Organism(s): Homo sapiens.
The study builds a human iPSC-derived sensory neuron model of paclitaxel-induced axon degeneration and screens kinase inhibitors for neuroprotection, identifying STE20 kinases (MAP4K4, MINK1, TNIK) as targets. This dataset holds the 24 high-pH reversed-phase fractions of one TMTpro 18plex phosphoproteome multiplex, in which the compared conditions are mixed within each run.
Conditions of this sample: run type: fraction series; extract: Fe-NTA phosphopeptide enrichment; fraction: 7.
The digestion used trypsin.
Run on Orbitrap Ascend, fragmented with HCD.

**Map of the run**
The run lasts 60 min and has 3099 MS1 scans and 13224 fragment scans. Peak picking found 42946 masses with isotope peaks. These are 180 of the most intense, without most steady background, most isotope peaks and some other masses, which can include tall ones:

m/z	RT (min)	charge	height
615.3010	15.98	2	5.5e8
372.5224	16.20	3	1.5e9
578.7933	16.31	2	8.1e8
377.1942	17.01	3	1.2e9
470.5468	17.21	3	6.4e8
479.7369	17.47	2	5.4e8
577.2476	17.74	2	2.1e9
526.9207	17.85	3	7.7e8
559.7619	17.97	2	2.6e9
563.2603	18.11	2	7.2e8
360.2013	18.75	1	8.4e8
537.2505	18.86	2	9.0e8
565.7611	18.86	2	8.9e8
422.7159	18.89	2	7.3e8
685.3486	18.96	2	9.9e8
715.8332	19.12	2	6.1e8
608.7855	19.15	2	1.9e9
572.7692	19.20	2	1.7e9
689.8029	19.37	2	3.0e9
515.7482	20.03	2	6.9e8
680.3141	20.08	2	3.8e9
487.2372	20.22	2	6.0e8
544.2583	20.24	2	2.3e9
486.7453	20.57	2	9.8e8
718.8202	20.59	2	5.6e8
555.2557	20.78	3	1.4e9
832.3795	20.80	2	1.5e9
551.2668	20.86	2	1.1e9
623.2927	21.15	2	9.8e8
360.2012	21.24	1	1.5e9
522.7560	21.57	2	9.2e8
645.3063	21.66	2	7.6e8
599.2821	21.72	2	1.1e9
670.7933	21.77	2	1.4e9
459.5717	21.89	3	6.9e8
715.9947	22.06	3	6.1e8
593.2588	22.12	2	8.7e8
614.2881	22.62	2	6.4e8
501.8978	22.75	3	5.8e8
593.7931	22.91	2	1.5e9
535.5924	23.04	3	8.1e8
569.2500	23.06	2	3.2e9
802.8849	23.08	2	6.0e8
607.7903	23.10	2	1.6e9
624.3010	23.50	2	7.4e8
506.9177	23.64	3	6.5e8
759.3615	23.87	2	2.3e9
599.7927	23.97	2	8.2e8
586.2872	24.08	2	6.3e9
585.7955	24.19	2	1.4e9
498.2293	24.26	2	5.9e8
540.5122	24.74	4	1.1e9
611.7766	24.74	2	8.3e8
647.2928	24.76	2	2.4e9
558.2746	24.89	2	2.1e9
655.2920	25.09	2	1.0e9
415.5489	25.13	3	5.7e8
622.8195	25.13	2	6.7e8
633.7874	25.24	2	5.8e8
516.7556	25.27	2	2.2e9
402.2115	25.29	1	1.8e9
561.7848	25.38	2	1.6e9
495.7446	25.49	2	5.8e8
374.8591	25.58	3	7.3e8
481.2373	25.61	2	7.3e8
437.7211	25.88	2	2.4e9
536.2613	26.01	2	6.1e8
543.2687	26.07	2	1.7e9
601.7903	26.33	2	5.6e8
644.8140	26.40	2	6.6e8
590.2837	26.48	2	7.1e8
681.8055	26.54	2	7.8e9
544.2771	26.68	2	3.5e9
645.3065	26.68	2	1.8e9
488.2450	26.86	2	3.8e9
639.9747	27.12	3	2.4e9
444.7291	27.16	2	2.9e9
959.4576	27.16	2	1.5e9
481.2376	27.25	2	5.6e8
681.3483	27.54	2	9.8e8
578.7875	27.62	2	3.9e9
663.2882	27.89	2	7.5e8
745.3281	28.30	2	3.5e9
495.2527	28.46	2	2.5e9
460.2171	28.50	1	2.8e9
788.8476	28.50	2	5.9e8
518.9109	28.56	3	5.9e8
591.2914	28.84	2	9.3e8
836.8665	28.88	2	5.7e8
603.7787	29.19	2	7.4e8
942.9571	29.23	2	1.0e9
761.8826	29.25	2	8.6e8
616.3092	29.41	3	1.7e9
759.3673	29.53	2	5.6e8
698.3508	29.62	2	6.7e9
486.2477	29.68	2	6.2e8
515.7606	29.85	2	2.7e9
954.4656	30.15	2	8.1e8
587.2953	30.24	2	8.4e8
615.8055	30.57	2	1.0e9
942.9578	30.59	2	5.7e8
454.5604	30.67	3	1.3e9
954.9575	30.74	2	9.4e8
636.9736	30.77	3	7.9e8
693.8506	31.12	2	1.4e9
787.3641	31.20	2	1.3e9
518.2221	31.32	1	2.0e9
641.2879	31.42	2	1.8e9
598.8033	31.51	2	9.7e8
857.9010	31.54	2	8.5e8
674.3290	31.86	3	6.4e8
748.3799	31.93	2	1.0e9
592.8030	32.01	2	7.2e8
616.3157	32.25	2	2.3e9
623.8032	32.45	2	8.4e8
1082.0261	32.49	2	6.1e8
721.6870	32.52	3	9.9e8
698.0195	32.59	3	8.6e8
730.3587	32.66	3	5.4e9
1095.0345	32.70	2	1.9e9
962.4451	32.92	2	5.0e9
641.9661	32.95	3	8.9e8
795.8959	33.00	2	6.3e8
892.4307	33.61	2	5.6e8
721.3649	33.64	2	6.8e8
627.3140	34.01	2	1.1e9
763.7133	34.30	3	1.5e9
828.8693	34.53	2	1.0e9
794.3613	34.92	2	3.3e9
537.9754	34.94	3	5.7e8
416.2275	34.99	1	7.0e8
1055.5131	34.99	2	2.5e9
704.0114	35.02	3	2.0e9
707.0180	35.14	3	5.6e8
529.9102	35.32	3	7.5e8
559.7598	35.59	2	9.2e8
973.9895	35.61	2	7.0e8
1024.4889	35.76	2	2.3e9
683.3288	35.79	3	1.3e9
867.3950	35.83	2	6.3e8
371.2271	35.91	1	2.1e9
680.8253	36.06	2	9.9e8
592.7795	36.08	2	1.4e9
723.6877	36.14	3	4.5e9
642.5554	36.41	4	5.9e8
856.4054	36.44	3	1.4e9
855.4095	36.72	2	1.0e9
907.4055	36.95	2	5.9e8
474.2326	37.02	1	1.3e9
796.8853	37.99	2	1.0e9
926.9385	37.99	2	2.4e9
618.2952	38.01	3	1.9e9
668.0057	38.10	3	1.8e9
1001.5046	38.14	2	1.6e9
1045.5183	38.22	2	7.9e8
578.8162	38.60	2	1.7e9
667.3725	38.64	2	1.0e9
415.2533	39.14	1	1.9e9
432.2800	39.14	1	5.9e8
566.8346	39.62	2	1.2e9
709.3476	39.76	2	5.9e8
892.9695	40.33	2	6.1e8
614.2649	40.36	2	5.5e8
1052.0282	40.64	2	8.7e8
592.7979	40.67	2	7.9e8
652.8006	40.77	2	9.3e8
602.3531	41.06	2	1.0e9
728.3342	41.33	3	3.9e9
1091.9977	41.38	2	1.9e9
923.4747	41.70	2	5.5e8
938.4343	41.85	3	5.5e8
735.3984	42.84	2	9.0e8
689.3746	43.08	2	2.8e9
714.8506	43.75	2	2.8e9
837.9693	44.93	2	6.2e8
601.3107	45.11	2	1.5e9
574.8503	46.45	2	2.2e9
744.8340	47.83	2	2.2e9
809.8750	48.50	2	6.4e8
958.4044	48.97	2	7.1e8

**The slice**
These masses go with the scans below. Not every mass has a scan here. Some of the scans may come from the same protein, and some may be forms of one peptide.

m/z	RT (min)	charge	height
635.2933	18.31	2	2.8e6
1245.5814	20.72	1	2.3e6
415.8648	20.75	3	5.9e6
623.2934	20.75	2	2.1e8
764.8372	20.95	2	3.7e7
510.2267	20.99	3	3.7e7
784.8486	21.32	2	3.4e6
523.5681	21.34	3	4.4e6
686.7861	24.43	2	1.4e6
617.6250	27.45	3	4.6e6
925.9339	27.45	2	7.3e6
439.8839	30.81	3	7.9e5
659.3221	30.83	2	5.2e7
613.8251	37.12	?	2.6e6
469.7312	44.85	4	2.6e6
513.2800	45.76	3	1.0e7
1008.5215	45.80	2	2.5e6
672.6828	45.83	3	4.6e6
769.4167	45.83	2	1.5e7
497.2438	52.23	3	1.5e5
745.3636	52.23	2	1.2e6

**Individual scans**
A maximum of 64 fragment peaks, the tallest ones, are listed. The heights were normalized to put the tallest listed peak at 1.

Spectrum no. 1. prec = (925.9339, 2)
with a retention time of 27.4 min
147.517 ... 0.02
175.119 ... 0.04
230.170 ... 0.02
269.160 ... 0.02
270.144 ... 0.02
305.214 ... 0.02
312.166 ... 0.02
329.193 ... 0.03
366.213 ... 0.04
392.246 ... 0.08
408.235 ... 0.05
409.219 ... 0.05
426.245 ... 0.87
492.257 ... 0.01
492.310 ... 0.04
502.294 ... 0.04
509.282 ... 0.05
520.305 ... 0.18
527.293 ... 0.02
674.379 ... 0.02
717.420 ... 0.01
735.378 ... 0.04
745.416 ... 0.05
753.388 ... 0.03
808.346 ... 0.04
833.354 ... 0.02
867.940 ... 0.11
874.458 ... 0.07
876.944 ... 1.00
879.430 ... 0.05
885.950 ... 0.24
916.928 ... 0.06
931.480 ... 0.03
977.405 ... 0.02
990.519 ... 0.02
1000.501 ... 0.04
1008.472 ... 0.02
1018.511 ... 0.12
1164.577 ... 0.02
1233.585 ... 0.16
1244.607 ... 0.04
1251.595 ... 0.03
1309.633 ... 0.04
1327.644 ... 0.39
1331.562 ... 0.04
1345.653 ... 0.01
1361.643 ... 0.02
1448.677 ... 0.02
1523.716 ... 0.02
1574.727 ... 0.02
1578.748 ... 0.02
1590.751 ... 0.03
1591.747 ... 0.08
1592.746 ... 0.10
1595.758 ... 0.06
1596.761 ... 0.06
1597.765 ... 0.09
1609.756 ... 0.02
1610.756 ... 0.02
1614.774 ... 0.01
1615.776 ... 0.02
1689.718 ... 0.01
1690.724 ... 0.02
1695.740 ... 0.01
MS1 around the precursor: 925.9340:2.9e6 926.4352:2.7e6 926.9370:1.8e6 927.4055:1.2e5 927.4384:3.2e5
Peak assignments: y1+ +R 175.12; y3+ +PG 329.19; y4+ +P 426.25; y7+ +PET(ph) 833.35; y9+ +GS 977.41; y13+ 1331.56; b1+ +(tmtpro)-S 392.25; b2+ +Q 520.31; b4+ +PG 674.38; b5+ +A 745.42; b6+ +E 874.46; b7+ +G 931.48; b8+ +S 1018.51; b10+ +PE 1244.61; y3-NH3+ 312.17; y4-H2O+ 408.24; y4-NH3+ 409.22; y5-H3PO4+ 509.28; y7-H3PO4+ 735.38; y9-H3PO4+ 879.43; y10-H3PO4+ 1008.47; y13-H3PO4+ 1233.59; y14-H3PO4+ 1361.64; b2-H2O+ 502.29; b8-H2O+ 1000.50; b11-H3PO4+ 1327.64; a2+ 492.31; a5+ 717.42; a8+ 990.52; prec-H3PO4++ 876.94; prec-H2O++ 916.93; whole tag 305.21
Hits:
1) (tmtpro)-SQPGAEGSPET(ph)PPGR	99%

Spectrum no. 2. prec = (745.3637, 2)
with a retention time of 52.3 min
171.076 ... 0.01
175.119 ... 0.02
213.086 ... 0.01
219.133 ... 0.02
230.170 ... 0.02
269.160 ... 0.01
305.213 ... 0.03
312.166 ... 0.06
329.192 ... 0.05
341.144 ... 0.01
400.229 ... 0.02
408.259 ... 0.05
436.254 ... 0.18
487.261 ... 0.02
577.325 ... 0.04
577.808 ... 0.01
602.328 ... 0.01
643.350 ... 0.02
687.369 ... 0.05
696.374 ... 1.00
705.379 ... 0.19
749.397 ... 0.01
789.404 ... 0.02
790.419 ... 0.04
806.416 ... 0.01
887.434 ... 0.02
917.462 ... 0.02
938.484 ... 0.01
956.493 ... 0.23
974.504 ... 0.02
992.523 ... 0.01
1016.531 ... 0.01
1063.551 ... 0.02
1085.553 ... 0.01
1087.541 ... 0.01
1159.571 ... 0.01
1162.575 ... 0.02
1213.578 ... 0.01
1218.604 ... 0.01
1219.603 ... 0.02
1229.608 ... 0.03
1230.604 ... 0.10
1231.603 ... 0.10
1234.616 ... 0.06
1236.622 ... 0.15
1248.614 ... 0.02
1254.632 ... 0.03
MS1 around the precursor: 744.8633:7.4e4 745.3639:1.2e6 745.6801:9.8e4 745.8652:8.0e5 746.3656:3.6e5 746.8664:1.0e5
Peak assignments: y1+ +R 175.12; y3+ +PG 329.19; y4+ +A 400.23; y5+ +S 487.26; y7+ +GV 643.35; y8+ +F 790.42; b1+ +(tmtpro)-M 436.25; y3-NH3+ 312.17; y10-H3PO4+ 956.49; b3-H3PO4+ 602.33; b4-H3PO4+ 749.40; b5-H3PO4+ 806.42; b7-H3PO4+ 992.52; b8-H3PO4+ 1063.55; a1+ 408.26; prec-H3PO4++ 696.37; whole tag 305.21
Hits:
1) (tmtpro)-MPS(ph)FGVSAPGR	99%

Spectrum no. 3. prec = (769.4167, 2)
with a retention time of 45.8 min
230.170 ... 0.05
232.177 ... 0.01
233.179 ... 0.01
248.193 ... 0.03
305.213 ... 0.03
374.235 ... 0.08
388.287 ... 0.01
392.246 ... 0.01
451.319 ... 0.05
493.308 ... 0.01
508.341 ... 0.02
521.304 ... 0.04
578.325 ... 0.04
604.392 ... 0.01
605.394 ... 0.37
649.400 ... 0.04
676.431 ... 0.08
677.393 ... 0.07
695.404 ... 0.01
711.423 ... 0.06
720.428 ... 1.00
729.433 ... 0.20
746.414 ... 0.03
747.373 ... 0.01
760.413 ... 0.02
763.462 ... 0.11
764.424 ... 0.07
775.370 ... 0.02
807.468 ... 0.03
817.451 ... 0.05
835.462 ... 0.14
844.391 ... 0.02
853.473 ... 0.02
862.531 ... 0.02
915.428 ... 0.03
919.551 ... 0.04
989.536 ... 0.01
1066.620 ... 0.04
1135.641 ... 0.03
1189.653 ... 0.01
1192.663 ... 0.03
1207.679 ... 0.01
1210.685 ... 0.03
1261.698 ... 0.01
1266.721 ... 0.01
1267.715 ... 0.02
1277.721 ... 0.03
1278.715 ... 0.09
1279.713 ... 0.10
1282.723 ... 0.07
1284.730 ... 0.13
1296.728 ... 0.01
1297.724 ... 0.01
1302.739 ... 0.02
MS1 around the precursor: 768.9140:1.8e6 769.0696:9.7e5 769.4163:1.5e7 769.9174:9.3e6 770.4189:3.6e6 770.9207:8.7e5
Peak assignments: y1+ +K(tmtpro) 451.32; y2+ +G 508.34; y3+ +P 605.39; y4+ +A 676.43; y5+ +S 763.46; y6+ +V 862.53; y7+ +G 919.55; y8+ +F 1066.62; b4+ 775.37; b2-H3PO4+ 521.30; b3-H3PO4+ 578.33; b4-H3PO4+ 677.39; b5-H3PO4+ 764.42; b5-H2O+ 844.39; b6-H3PO4+ 835.46; b6-H2O+ 915.43; b8-H3PO4+ 989.54; a4+ 747.37; prec-H3PO4++ 720.43; prec-H2O++ 760.41; whole tag 305.21
Hits:
1) (tmtpro)-S(ph)FGVSAPGK(tmtpro)	99%

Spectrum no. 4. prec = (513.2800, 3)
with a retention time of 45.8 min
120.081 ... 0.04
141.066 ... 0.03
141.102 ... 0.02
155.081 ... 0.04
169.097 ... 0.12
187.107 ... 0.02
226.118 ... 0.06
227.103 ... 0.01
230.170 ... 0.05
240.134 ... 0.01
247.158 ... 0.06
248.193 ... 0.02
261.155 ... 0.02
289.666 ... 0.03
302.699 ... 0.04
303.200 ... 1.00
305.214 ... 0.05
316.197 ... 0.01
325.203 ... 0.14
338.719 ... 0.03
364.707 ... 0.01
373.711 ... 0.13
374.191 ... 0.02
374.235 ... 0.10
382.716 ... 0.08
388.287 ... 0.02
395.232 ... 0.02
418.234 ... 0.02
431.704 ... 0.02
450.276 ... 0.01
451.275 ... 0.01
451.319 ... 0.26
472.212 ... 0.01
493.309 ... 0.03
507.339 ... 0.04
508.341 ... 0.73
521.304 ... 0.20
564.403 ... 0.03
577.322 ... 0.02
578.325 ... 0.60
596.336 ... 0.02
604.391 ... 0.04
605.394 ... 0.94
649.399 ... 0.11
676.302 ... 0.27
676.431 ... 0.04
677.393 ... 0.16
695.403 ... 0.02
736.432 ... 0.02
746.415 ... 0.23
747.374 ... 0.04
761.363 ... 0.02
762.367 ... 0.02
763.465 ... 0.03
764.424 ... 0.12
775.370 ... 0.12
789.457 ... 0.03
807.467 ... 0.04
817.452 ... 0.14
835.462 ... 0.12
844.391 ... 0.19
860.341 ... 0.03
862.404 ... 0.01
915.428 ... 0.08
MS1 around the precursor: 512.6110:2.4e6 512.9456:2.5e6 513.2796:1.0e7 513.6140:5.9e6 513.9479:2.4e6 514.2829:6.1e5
The same neutral mass as scan 3, in a different charge state and at about the same time. The peaks in common include scan 3's b4+, y1+, y2+, y3+, y4+ and y5+.
Peak assignments: y1+ +K(tmtpro) 451.32; y2+ +G 508.34; y3+ +P 605.39; y3++ 303.20; y4+ +A 676.43; y4++ 338.72; y5+ +S 763.47; b1+ +(tmtpro)-S(ph) 472.21; b3+ +FG 676.30; b4+ +V 775.37; b5+ +S 862.40; y7-H2O++ 451.28; b2-H3PO4+ 521.30; b3-H3PO4+ 578.33; b4-H3PO4+ 677.39; b5-H3PO4+ 764.42; b5-H2O+ 844.39; b6-H3PO4+ 835.46; b6-H2O+ 915.43; a4+ 747.37; internal AP-CO 141.10; internal PG 155.08; internal AP 169.10; internal VS 187.11; internal APG 226.12; F immonium 120.08; whole tag 305.21
Hits:
1) (tmtpro)-S(ph)FGVSAPGK(tmtpro)	99%

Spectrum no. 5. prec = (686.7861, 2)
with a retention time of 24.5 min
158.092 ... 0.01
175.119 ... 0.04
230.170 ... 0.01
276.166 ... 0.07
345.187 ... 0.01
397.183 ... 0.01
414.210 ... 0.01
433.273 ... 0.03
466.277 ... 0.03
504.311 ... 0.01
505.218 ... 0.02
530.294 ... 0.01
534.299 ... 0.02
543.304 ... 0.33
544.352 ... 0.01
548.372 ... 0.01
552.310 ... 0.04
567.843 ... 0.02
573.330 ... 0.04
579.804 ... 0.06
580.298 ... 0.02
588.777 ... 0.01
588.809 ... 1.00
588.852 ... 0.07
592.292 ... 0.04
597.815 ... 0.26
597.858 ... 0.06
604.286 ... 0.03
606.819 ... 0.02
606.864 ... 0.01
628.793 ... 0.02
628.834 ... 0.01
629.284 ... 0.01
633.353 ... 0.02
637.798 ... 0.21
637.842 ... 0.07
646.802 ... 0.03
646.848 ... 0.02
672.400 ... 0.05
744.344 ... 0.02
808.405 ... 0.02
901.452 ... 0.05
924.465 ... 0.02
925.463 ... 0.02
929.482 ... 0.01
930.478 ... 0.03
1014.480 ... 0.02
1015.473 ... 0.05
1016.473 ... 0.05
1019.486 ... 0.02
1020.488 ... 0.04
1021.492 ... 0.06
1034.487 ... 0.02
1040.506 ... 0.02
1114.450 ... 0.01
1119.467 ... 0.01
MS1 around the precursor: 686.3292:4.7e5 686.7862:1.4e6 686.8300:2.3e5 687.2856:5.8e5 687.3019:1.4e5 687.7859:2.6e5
Peak assignments: y1+ +R 175.12; y2+ +T 276.17; b1+ +(tmtpro)-Q 433.27; b2+ +A 504.31; y1-NH3+ 158.09; y3-H3PO4+ 345.19; y4-H3PO4+ 505.22; y5-H3PO4+ 604.29; b3-H3PO4+ 573.33; b4-H3PO4+ 672.40; prec-H3PO4++ 637.80
Hits:
1) (tmtpro)-QAS(ph)VC(cam)S(ph)TR	98%

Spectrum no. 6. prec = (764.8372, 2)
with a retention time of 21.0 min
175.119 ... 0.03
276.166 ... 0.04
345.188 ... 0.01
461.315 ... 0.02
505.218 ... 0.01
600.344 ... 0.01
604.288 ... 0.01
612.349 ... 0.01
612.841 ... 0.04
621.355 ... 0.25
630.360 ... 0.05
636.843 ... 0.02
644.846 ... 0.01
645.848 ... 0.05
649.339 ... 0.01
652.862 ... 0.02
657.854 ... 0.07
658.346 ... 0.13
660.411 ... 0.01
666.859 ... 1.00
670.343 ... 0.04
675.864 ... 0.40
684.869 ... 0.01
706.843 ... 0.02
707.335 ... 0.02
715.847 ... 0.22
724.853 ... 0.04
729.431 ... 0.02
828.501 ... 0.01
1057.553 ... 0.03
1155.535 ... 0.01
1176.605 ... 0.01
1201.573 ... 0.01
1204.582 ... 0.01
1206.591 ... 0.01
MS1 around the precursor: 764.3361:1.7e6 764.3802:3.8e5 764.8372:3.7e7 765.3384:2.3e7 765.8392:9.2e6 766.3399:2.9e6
Against scan 5, the neutral mass is about 156.10 Da heavier. Shared peaks include scan 5's y1+ and y2+. Shifted by that mass: scan 5's b2+ to 660.41 (b3+ here).
Peak assignments: y1+ +R 175.12; y2+ +T 276.17; b1+ +(tmtpro)-R 461.32; b3+ +QA 660.41; y3-H3PO4+ 345.19; y4-H3PO4+ 505.22; y5-H3PO4+ 604.29; b4-H3PO4+ 729.43; b5-H3PO4+ 828.50; b7-H3PO4+ 1155.54; prec-H3PO4++ 715.85
Hits:
1) (tmtpro)-RQAS(ph)VC(cam)S(ph)TR	90%

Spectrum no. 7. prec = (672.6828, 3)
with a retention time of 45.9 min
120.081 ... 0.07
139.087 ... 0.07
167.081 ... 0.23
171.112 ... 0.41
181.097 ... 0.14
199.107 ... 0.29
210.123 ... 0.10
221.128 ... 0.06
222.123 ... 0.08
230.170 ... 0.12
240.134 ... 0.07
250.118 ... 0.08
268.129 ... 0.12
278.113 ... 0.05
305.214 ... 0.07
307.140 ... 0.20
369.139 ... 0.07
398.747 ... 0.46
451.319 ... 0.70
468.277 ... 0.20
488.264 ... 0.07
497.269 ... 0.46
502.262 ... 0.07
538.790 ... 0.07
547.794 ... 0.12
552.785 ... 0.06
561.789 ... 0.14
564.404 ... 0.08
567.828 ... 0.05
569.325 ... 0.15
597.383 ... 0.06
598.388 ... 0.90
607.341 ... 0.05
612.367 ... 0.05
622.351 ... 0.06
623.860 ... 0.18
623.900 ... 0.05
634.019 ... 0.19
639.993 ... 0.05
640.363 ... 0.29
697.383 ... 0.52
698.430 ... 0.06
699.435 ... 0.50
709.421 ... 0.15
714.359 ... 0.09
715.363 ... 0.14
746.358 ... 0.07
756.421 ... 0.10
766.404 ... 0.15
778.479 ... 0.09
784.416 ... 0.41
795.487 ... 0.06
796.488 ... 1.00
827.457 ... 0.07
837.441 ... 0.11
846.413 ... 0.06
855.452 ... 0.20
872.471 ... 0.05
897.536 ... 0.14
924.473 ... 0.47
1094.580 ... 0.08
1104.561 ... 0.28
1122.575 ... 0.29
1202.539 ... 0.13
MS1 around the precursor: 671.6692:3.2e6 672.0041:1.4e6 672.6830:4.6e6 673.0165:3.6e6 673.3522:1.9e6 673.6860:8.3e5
Peak assignments: y1+ +K(tmtpro) 451.32; y2+ +F 598.39; y3+ +T 699.44; y4+ +P 796.49; y4++ 398.75; y5+ +T 897.54; b1+ +(tmtpro)-Y 468.28; b2+ +T 569.33; b3+ +A 640.36; b4+ +G 697.38; b5+ +S 784.42; b6+ +A 855.45; y4-H2O+ 778.48; y8-H3PO4++ 567.83; b3-H2O+ 622.35; b5-H2O+ 766.40; b6-H2O+ 837.44; b7-H3PO4+ 924.47; b9-H3PO4+ 1122.58; b9-H2O+ 1202.54; a3+ 612.37; a5+ 756.42; a6+ 827.46; internal PT-CO 171.11; internal PT-H2O 181.10; internal PT 199.11; F immonium 120.08; whole tag 305.21
Hits:
1) (tmtpro)-YTAGSAS(ph)PTPTFK(tmtpro)	99%

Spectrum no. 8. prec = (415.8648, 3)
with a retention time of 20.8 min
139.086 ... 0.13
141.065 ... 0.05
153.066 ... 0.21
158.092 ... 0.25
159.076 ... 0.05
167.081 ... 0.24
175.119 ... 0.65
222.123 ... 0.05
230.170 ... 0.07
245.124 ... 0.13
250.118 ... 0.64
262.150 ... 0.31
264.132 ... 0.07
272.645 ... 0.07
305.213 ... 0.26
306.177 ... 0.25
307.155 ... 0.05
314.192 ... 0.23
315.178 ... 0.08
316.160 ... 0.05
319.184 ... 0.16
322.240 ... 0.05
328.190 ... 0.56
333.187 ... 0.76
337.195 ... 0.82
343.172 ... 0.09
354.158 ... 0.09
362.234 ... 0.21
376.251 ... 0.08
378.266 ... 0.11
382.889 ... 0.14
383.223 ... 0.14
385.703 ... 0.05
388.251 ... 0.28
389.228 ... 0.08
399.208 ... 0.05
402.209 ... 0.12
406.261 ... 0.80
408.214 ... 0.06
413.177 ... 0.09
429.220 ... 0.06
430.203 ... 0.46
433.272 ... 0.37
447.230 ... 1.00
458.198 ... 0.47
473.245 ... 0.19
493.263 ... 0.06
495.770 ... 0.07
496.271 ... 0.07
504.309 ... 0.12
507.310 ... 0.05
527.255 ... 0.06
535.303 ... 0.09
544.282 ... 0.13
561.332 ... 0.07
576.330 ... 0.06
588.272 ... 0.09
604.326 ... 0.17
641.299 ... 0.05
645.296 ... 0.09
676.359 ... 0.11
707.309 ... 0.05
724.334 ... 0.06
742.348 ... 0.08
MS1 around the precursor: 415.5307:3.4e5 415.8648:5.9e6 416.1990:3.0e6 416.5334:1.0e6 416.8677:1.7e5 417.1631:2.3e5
Peak assignments: y1+ +R 175.12; y2+ +S 262.15; y3+ +A 333.19; y4+ +N 447.23; y5+ +P 544.28; y5++ 272.65; b1+ +(tmtpro)-T 406.26; b2+ +E 535.30; y1-NH3+ 158.09; y2-NH3+ 245.12; y3-H2O+ 315.18; y3-NH3+ 316.16; y4-H2O+ 429.22; y4-NH3+ 430.20; y5-NH3+ 527.26; y5-NH3++ 264.13; y6-H3PO4++ 307.16; y7-H3PO4+ 742.35; b3-H3PO4+ 604.33; a1+ 378.27; a2+ 507.31; internal AS-H2O 141.07; internal AS 159.08; whole tag 305.21
Hits:
1) (tmtpro)-TES(ph)PNASR	99%

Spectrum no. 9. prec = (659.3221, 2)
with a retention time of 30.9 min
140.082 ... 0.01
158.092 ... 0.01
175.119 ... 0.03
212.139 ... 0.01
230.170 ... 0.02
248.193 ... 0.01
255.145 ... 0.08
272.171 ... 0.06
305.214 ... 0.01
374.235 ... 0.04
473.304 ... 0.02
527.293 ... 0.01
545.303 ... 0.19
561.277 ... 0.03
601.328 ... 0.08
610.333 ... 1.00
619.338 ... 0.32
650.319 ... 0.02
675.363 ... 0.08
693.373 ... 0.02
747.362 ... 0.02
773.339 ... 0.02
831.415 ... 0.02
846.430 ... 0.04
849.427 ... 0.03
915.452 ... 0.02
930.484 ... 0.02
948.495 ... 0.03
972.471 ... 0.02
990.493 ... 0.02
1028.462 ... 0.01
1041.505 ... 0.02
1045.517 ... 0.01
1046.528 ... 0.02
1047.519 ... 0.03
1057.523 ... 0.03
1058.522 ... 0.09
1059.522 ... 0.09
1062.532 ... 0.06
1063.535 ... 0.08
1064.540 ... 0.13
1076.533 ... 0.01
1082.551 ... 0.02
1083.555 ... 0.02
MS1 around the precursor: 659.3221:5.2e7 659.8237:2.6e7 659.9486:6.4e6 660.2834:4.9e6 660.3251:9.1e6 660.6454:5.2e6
Peak assignments: y1+ +R 175.12; y2+ +P 272.17; y5+ +SSV 545.30; y7+ +SD 747.36; y8+ +V 846.43; b4+ 773.34; y1-NH3+ 158.09; y2-NH3+ 255.15; y5-H2O+ 527.29; b2-H3PO4+ 473.30; b4-H3PO4+ 675.36; b6-H3PO4+ 849.43; b7-H3PO4+ 948.50; b7-H2O+ 1028.46; prec-H3PO4++ 610.33; prec-H2O++ 650.32; whole tag 305.21
Hits:
1) (tmtpro)-S(ph)VSDSSVPR	99%

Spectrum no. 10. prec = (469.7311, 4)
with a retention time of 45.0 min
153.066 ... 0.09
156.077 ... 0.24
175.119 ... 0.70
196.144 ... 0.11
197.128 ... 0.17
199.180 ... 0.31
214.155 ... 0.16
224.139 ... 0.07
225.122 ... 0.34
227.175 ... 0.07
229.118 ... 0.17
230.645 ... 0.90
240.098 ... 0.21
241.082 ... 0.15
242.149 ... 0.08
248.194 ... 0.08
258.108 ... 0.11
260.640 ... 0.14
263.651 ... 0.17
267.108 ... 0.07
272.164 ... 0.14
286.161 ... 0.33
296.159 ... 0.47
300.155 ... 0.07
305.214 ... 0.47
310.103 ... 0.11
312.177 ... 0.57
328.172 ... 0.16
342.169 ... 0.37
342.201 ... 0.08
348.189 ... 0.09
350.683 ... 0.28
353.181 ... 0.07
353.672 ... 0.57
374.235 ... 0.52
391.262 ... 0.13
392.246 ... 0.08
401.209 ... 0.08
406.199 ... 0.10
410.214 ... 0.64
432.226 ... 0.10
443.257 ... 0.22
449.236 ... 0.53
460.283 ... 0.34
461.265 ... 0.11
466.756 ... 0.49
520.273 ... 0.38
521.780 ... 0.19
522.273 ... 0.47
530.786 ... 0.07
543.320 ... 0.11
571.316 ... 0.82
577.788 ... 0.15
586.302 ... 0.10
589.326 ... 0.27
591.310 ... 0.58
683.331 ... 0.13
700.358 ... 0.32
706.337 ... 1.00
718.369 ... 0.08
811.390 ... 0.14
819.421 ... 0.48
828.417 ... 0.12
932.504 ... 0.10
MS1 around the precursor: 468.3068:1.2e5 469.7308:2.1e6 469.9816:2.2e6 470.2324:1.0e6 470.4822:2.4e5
Peak assignments: y1+ +R 175.12; y2+ +H 312.18; y3+ +H 449.24; y3++ 225.12; y4+ +A 520.27; y4++ 260.64; y5+ +A 591.31; y5++ 296.16; y6+ +D 706.34; y6++ 353.67; y7+ +L 819.42; y7++ 410.21; y8+ +L 932.50; y8++ 466.76; y9++ +Q 530.79; b1+ +(tmtpro)-S 392.25; y7-H2O++ 401.21; y9-H2O++ 521.78; y9-NH3++ 522.27; y10-H2O++ 586.30; b2-H3PO4+ 461.27; b3-H3PO4+ 589.33; b4-H3PO4+ 718.37; internal LL-CO 199.18; internal QL-CO 214.16; internal LL 227.18; internal LD 229.12; internal QE-H2O 240.10; internal QL 242.15; internal QE 258.11; internal LDA 300.16; internal LLD 342.20; whole tag 305.21
Hits:
1) (tmtpro)-SS(ph)QEQLLDAAHHR	80%
2) (tmtpro)-S(ph)SQEQLLDAAHHR	15%
Localization is not certain.

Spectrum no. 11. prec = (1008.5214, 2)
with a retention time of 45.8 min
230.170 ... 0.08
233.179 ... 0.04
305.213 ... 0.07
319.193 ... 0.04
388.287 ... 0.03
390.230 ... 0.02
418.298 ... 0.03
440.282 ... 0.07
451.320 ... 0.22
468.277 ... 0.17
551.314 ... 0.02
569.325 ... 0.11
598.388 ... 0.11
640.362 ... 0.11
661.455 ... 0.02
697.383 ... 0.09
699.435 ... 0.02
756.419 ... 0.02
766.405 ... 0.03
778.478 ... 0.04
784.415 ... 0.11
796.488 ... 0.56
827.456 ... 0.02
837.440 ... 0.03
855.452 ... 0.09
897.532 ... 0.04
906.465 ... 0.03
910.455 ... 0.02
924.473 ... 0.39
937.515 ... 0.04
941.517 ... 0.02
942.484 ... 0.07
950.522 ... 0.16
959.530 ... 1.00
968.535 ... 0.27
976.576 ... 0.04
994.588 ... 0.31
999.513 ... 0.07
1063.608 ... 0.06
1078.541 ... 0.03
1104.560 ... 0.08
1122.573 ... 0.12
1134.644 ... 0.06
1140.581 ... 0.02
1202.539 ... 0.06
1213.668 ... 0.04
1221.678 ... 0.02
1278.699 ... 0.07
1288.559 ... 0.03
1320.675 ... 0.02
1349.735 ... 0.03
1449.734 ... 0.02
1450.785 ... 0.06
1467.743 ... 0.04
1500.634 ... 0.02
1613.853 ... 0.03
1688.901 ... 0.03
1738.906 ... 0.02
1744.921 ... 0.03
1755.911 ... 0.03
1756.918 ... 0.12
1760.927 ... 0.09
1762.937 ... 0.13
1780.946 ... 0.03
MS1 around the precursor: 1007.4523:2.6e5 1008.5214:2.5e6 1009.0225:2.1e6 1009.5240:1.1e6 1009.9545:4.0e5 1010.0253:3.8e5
The same neutral mass as scan 7, in a different charge state and at about the same time. The peaks in common include that scan's b4+, b5+, b6+, y1+, y2+, y3+, y4+ and y5+.
Peak assignments: y1+ +K(tmtpro) 451.32; y2+ +F 598.39; y3+ +T 699.44; y4+ +P 796.49; y5+ +T 897.53; y6+ +P 994.59; b1+ +(tmtpro)-Y 468.28; b2+ +T 569.33; b3+ +A 640.36; b4+ +G 697.38; b5+ +S 784.42; b6+ +A 855.45; y4-H2O+ 778.48; y6-H2O+ 976.58; y7-H3PO4+ 1063.61; y8-H3PO4+ 1134.64; y9-H3PO4+ 1221.68; y10-H3PO4+ 1278.70; y11-H3PO4+ 1349.74; y12-H3PO4+ 1450.79; b2-H2O+ 551.31; b5-H2O+ 766.41; b6-H2O+ 837.44; b7-H3PO4+ 924.47; b9-H3PO4+ 1122.57; b9-H2O+ 1202.54; b11-H3PO4+ 1320.68; b12-H3PO4+ 1467.74; a1+ 440.28; a5+ 756.42; a6+ 827.46; prec-H3PO4++ 959.53; prec-H2O++ 999.51; whole tag 305.21
Hits:
1) (tmtpro)-YTAGSAS(ph)PTPTFK(tmtpro)	99%

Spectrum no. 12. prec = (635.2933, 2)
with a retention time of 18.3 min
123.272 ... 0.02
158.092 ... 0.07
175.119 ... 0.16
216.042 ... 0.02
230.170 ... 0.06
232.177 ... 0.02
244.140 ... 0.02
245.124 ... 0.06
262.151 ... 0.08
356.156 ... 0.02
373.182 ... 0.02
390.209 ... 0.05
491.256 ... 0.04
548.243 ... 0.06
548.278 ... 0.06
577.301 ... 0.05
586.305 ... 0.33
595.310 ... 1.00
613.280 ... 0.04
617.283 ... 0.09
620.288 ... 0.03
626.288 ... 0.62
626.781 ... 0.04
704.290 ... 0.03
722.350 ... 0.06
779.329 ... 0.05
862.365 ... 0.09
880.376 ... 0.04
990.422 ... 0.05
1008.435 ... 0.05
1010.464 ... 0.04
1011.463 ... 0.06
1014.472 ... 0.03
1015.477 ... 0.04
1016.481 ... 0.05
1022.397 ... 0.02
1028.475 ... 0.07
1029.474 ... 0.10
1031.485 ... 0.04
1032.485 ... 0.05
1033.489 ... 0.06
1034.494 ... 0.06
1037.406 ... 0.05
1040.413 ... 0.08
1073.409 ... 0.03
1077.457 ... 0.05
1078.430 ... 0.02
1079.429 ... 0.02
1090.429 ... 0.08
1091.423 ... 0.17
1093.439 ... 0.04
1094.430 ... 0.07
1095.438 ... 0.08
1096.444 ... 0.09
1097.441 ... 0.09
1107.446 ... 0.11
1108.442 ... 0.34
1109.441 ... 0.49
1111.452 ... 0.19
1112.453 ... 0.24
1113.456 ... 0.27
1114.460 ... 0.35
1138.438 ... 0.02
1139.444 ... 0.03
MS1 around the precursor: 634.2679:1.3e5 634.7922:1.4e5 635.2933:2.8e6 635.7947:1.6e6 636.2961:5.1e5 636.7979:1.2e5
Peak assignments: y1+ +R 175.12; y2+ +S 262.15; y3+ +Q 390.21; y4+ +T 491.26; y5+ +G 548.28; b1+ +(tmtpro)-Y(ph) 548.24; b4+ +SSG 779.33; b5+ +T 880.38; b6+ +Q 1008.44; y1-NH3+ 158.09; y2-H2O+ 244.14; y2-NH3+ 245.12; y3-NH3+ 373.18; b3-H2O+ 704.29; b5-H2O+ 862.37; b6-H2O+ 990.42; b7-H2O+ 1077.46; prec-H3PO4++ 586.31; prec-H2O++ 626.29; prec-NH3++ 626.78; Y(ph) immonium 216.04
Hits:
1) (tmtpro)-Y(ph)SSGTQSR	99%

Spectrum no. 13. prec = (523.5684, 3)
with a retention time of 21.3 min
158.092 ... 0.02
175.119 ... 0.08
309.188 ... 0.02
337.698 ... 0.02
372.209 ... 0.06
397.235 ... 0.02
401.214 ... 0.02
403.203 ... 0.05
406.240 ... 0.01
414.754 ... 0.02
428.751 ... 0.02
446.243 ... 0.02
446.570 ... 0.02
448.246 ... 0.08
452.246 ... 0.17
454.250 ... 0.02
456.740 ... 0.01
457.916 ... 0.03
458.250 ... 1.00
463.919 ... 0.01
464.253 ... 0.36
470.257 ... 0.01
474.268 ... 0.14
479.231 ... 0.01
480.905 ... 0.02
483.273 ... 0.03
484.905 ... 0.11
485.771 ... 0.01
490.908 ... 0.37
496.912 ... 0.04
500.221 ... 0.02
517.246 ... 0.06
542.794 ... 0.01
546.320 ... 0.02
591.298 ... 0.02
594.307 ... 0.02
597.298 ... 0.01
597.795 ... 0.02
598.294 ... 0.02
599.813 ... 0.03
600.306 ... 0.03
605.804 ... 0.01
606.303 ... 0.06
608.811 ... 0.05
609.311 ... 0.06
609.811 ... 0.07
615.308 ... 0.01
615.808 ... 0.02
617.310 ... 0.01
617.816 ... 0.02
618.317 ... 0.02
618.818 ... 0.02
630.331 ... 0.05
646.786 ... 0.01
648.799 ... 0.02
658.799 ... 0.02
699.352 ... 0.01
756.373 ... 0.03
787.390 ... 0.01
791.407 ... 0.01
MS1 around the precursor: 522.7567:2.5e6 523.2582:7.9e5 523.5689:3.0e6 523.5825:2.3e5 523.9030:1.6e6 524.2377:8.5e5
Peak assignments: y1+ +R 175.12; y4+ +GGN 403.20; y5+ +N 517.25; y6+ +L 630.33; y1-NH3+ 158.09; y5-NH3+ 500.22; y7-H3PO4+ 699.35; y8-H3PO4+ 756.37; y9-H3PO4++ 456.74; b3-H3PO4++ 309.19; b4-H3PO4++ 337.70; b10-H3PO4++ 648.80; prec-H3PO4+++ 490.91
Hits:
1) (tmtpro)-S(ph)SRGS(ph)LNGGNR	50%
2) (tmtpro)-SS(ph)RGS(ph)LNGGNR	45%
Localization is not certain.

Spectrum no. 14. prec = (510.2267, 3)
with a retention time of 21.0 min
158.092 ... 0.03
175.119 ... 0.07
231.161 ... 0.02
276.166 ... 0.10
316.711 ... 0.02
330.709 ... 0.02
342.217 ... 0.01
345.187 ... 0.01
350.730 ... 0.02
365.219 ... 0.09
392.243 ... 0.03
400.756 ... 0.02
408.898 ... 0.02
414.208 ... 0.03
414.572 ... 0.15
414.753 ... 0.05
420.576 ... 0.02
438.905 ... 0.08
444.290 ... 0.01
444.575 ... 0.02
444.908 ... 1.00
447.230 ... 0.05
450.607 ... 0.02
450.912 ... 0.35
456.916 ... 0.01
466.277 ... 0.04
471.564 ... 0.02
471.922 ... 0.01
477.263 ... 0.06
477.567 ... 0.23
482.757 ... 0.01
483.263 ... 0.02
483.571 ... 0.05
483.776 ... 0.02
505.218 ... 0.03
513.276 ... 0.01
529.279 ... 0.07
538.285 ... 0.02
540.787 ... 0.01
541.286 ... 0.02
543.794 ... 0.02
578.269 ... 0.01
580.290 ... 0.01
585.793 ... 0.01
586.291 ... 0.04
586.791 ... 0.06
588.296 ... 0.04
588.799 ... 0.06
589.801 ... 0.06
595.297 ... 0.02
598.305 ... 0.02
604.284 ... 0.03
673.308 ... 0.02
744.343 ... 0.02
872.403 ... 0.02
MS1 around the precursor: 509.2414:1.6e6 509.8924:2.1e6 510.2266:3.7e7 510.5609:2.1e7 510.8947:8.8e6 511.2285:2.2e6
Peak assignments: y1+ +R 175.12; y2+ +T 276.17; b1++ +(tmtpro)-R 231.16; b3++ +QA 330.71; b4++ +S(ph) 414.21; y1-NH3+ 158.09; y3-H3PO4+ 345.19; y4-H3PO4+ 505.22; y5-H3PO4+ 604.28; b4-H3PO4++ 365.22; b5-H3PO4++ 414.75; b7-H3PO4++ 578.27; prec-H3PO4+++ 477.57
Hits:
1) (tmtpro)-RQAS(ph)VC(cam)S(ph)TR	95%

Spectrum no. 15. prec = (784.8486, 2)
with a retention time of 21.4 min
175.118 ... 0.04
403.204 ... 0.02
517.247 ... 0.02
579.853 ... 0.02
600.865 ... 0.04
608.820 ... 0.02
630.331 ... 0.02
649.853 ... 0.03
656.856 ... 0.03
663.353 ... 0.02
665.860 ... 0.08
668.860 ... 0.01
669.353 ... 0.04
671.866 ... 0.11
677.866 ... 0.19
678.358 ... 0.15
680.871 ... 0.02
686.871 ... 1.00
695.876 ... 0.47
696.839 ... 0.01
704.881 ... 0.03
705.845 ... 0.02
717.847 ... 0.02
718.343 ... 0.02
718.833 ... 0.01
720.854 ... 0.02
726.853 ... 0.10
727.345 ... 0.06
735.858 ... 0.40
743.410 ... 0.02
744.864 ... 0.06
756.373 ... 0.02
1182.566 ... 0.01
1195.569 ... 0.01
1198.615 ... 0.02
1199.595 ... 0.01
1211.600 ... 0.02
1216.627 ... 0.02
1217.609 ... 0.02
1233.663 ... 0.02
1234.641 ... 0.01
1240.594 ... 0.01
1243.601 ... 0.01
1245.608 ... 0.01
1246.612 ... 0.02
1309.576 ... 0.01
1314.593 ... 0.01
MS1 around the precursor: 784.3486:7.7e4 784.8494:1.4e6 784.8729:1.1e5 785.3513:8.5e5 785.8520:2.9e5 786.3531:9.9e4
Peak assignments: y1+ +R 175.12; y4+ +GGN 403.20; y5+ +N 517.25; y6+ +L 630.33; y8-H3PO4+ 756.37; b9-H3PO4+ 1182.57; prec-H3PO4++ 735.86
Hits:
1) (tmtpro)-S(ph)SRGS(ph)LNGGNR	65%
2) (tmtpro)-SS(ph)RGS(ph)LNGGNR	25%
3) (tmtpro)-S(ph)S(ph)RGSLNGGNR	10%
Localization is not certain.

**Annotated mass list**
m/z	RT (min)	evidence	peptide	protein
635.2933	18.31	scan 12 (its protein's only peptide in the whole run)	(tmtpro)-Y(ph)SSGTQSR	ADGRL2 (rests on one peptide)
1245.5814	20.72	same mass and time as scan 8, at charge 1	(tmtpro)-TES(ph)PNASR	BLTP1
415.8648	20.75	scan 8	(tmtpro)-TES(ph)PNASR	BLTP1
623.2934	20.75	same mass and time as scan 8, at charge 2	(tmtpro)-TES(ph)PNASR	BLTP1
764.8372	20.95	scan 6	(tmtpro)-RQAS(ph)VC(cam)S(ph)TR	BLTP1
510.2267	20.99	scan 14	(tmtpro)-RQAS(ph)VC(cam)S(ph)TR	BLTP1
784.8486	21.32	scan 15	(tmtpro)-S(ph)SRGS(ph)LNGGNR (site uncertain)	BLTP1
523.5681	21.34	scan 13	(tmtpro)-S(ph)SRGS(ph)LNGGNR (site uncertain)	BLTP1
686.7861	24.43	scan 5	(tmtpro)-QAS(ph)VC(cam)S(ph)TR	BLTP1
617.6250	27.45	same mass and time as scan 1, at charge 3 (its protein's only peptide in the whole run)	(tmtpro)-SQPGAEGSPET(ph)PPGR	CHRM1 (rests on one peptide)
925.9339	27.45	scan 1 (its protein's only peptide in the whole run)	(tmtpro)-SQPGAEGSPET(ph)PPGR	CHRM1 (rests on one peptide)
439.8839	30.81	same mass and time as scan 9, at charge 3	(tmtpro)-S(ph)VSDSSVPR	BLTP1
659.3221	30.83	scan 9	(tmtpro)-S(ph)VSDSSVPR	BLTP1
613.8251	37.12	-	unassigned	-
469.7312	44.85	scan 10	(tmtpro)-SS(ph)QEQLLDAAHHR (site uncertain)	BLTP1
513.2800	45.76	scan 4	(tmtpro)-S(ph)FGVSAPGK(tmtpro)	AHNAK2
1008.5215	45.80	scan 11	(tmtpro)-YTAGSAS(ph)PTPTFK(tmtpro)	BLTP1
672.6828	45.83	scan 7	(tmtpro)-YTAGSAS(ph)PTPTFK(tmtpro)	BLTP1
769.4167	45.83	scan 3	(tmtpro)-S(ph)FGVSAPGK(tmtpro)	AHNAK2
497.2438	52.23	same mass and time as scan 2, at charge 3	(tmtpro)-MPS(ph)FGVSAPGR	AHNAK2
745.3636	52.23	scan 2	(tmtpro)-MPS(ph)FGVSAPGR	AHNAK2

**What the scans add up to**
- Scans 2, 3 and 4: 2 peptides of Protein AHNAK2 (AHNAK2, Q8IVF2). These scans cover residues 842-850 and 1995-2005 of its 5795 residues.
- Scans 5, 6, 7, 8, 9, 10, 11, 13, 14 and 15: 7 peptides of Bridge-like lipid transfer protein family member 1 (BLTP1, Q2LD37). These scans cover residues 1309-1317, 2597-2609, 2624-2634, 3892-3899, 4367-4375 and 4612-4624 of its 5005 residues.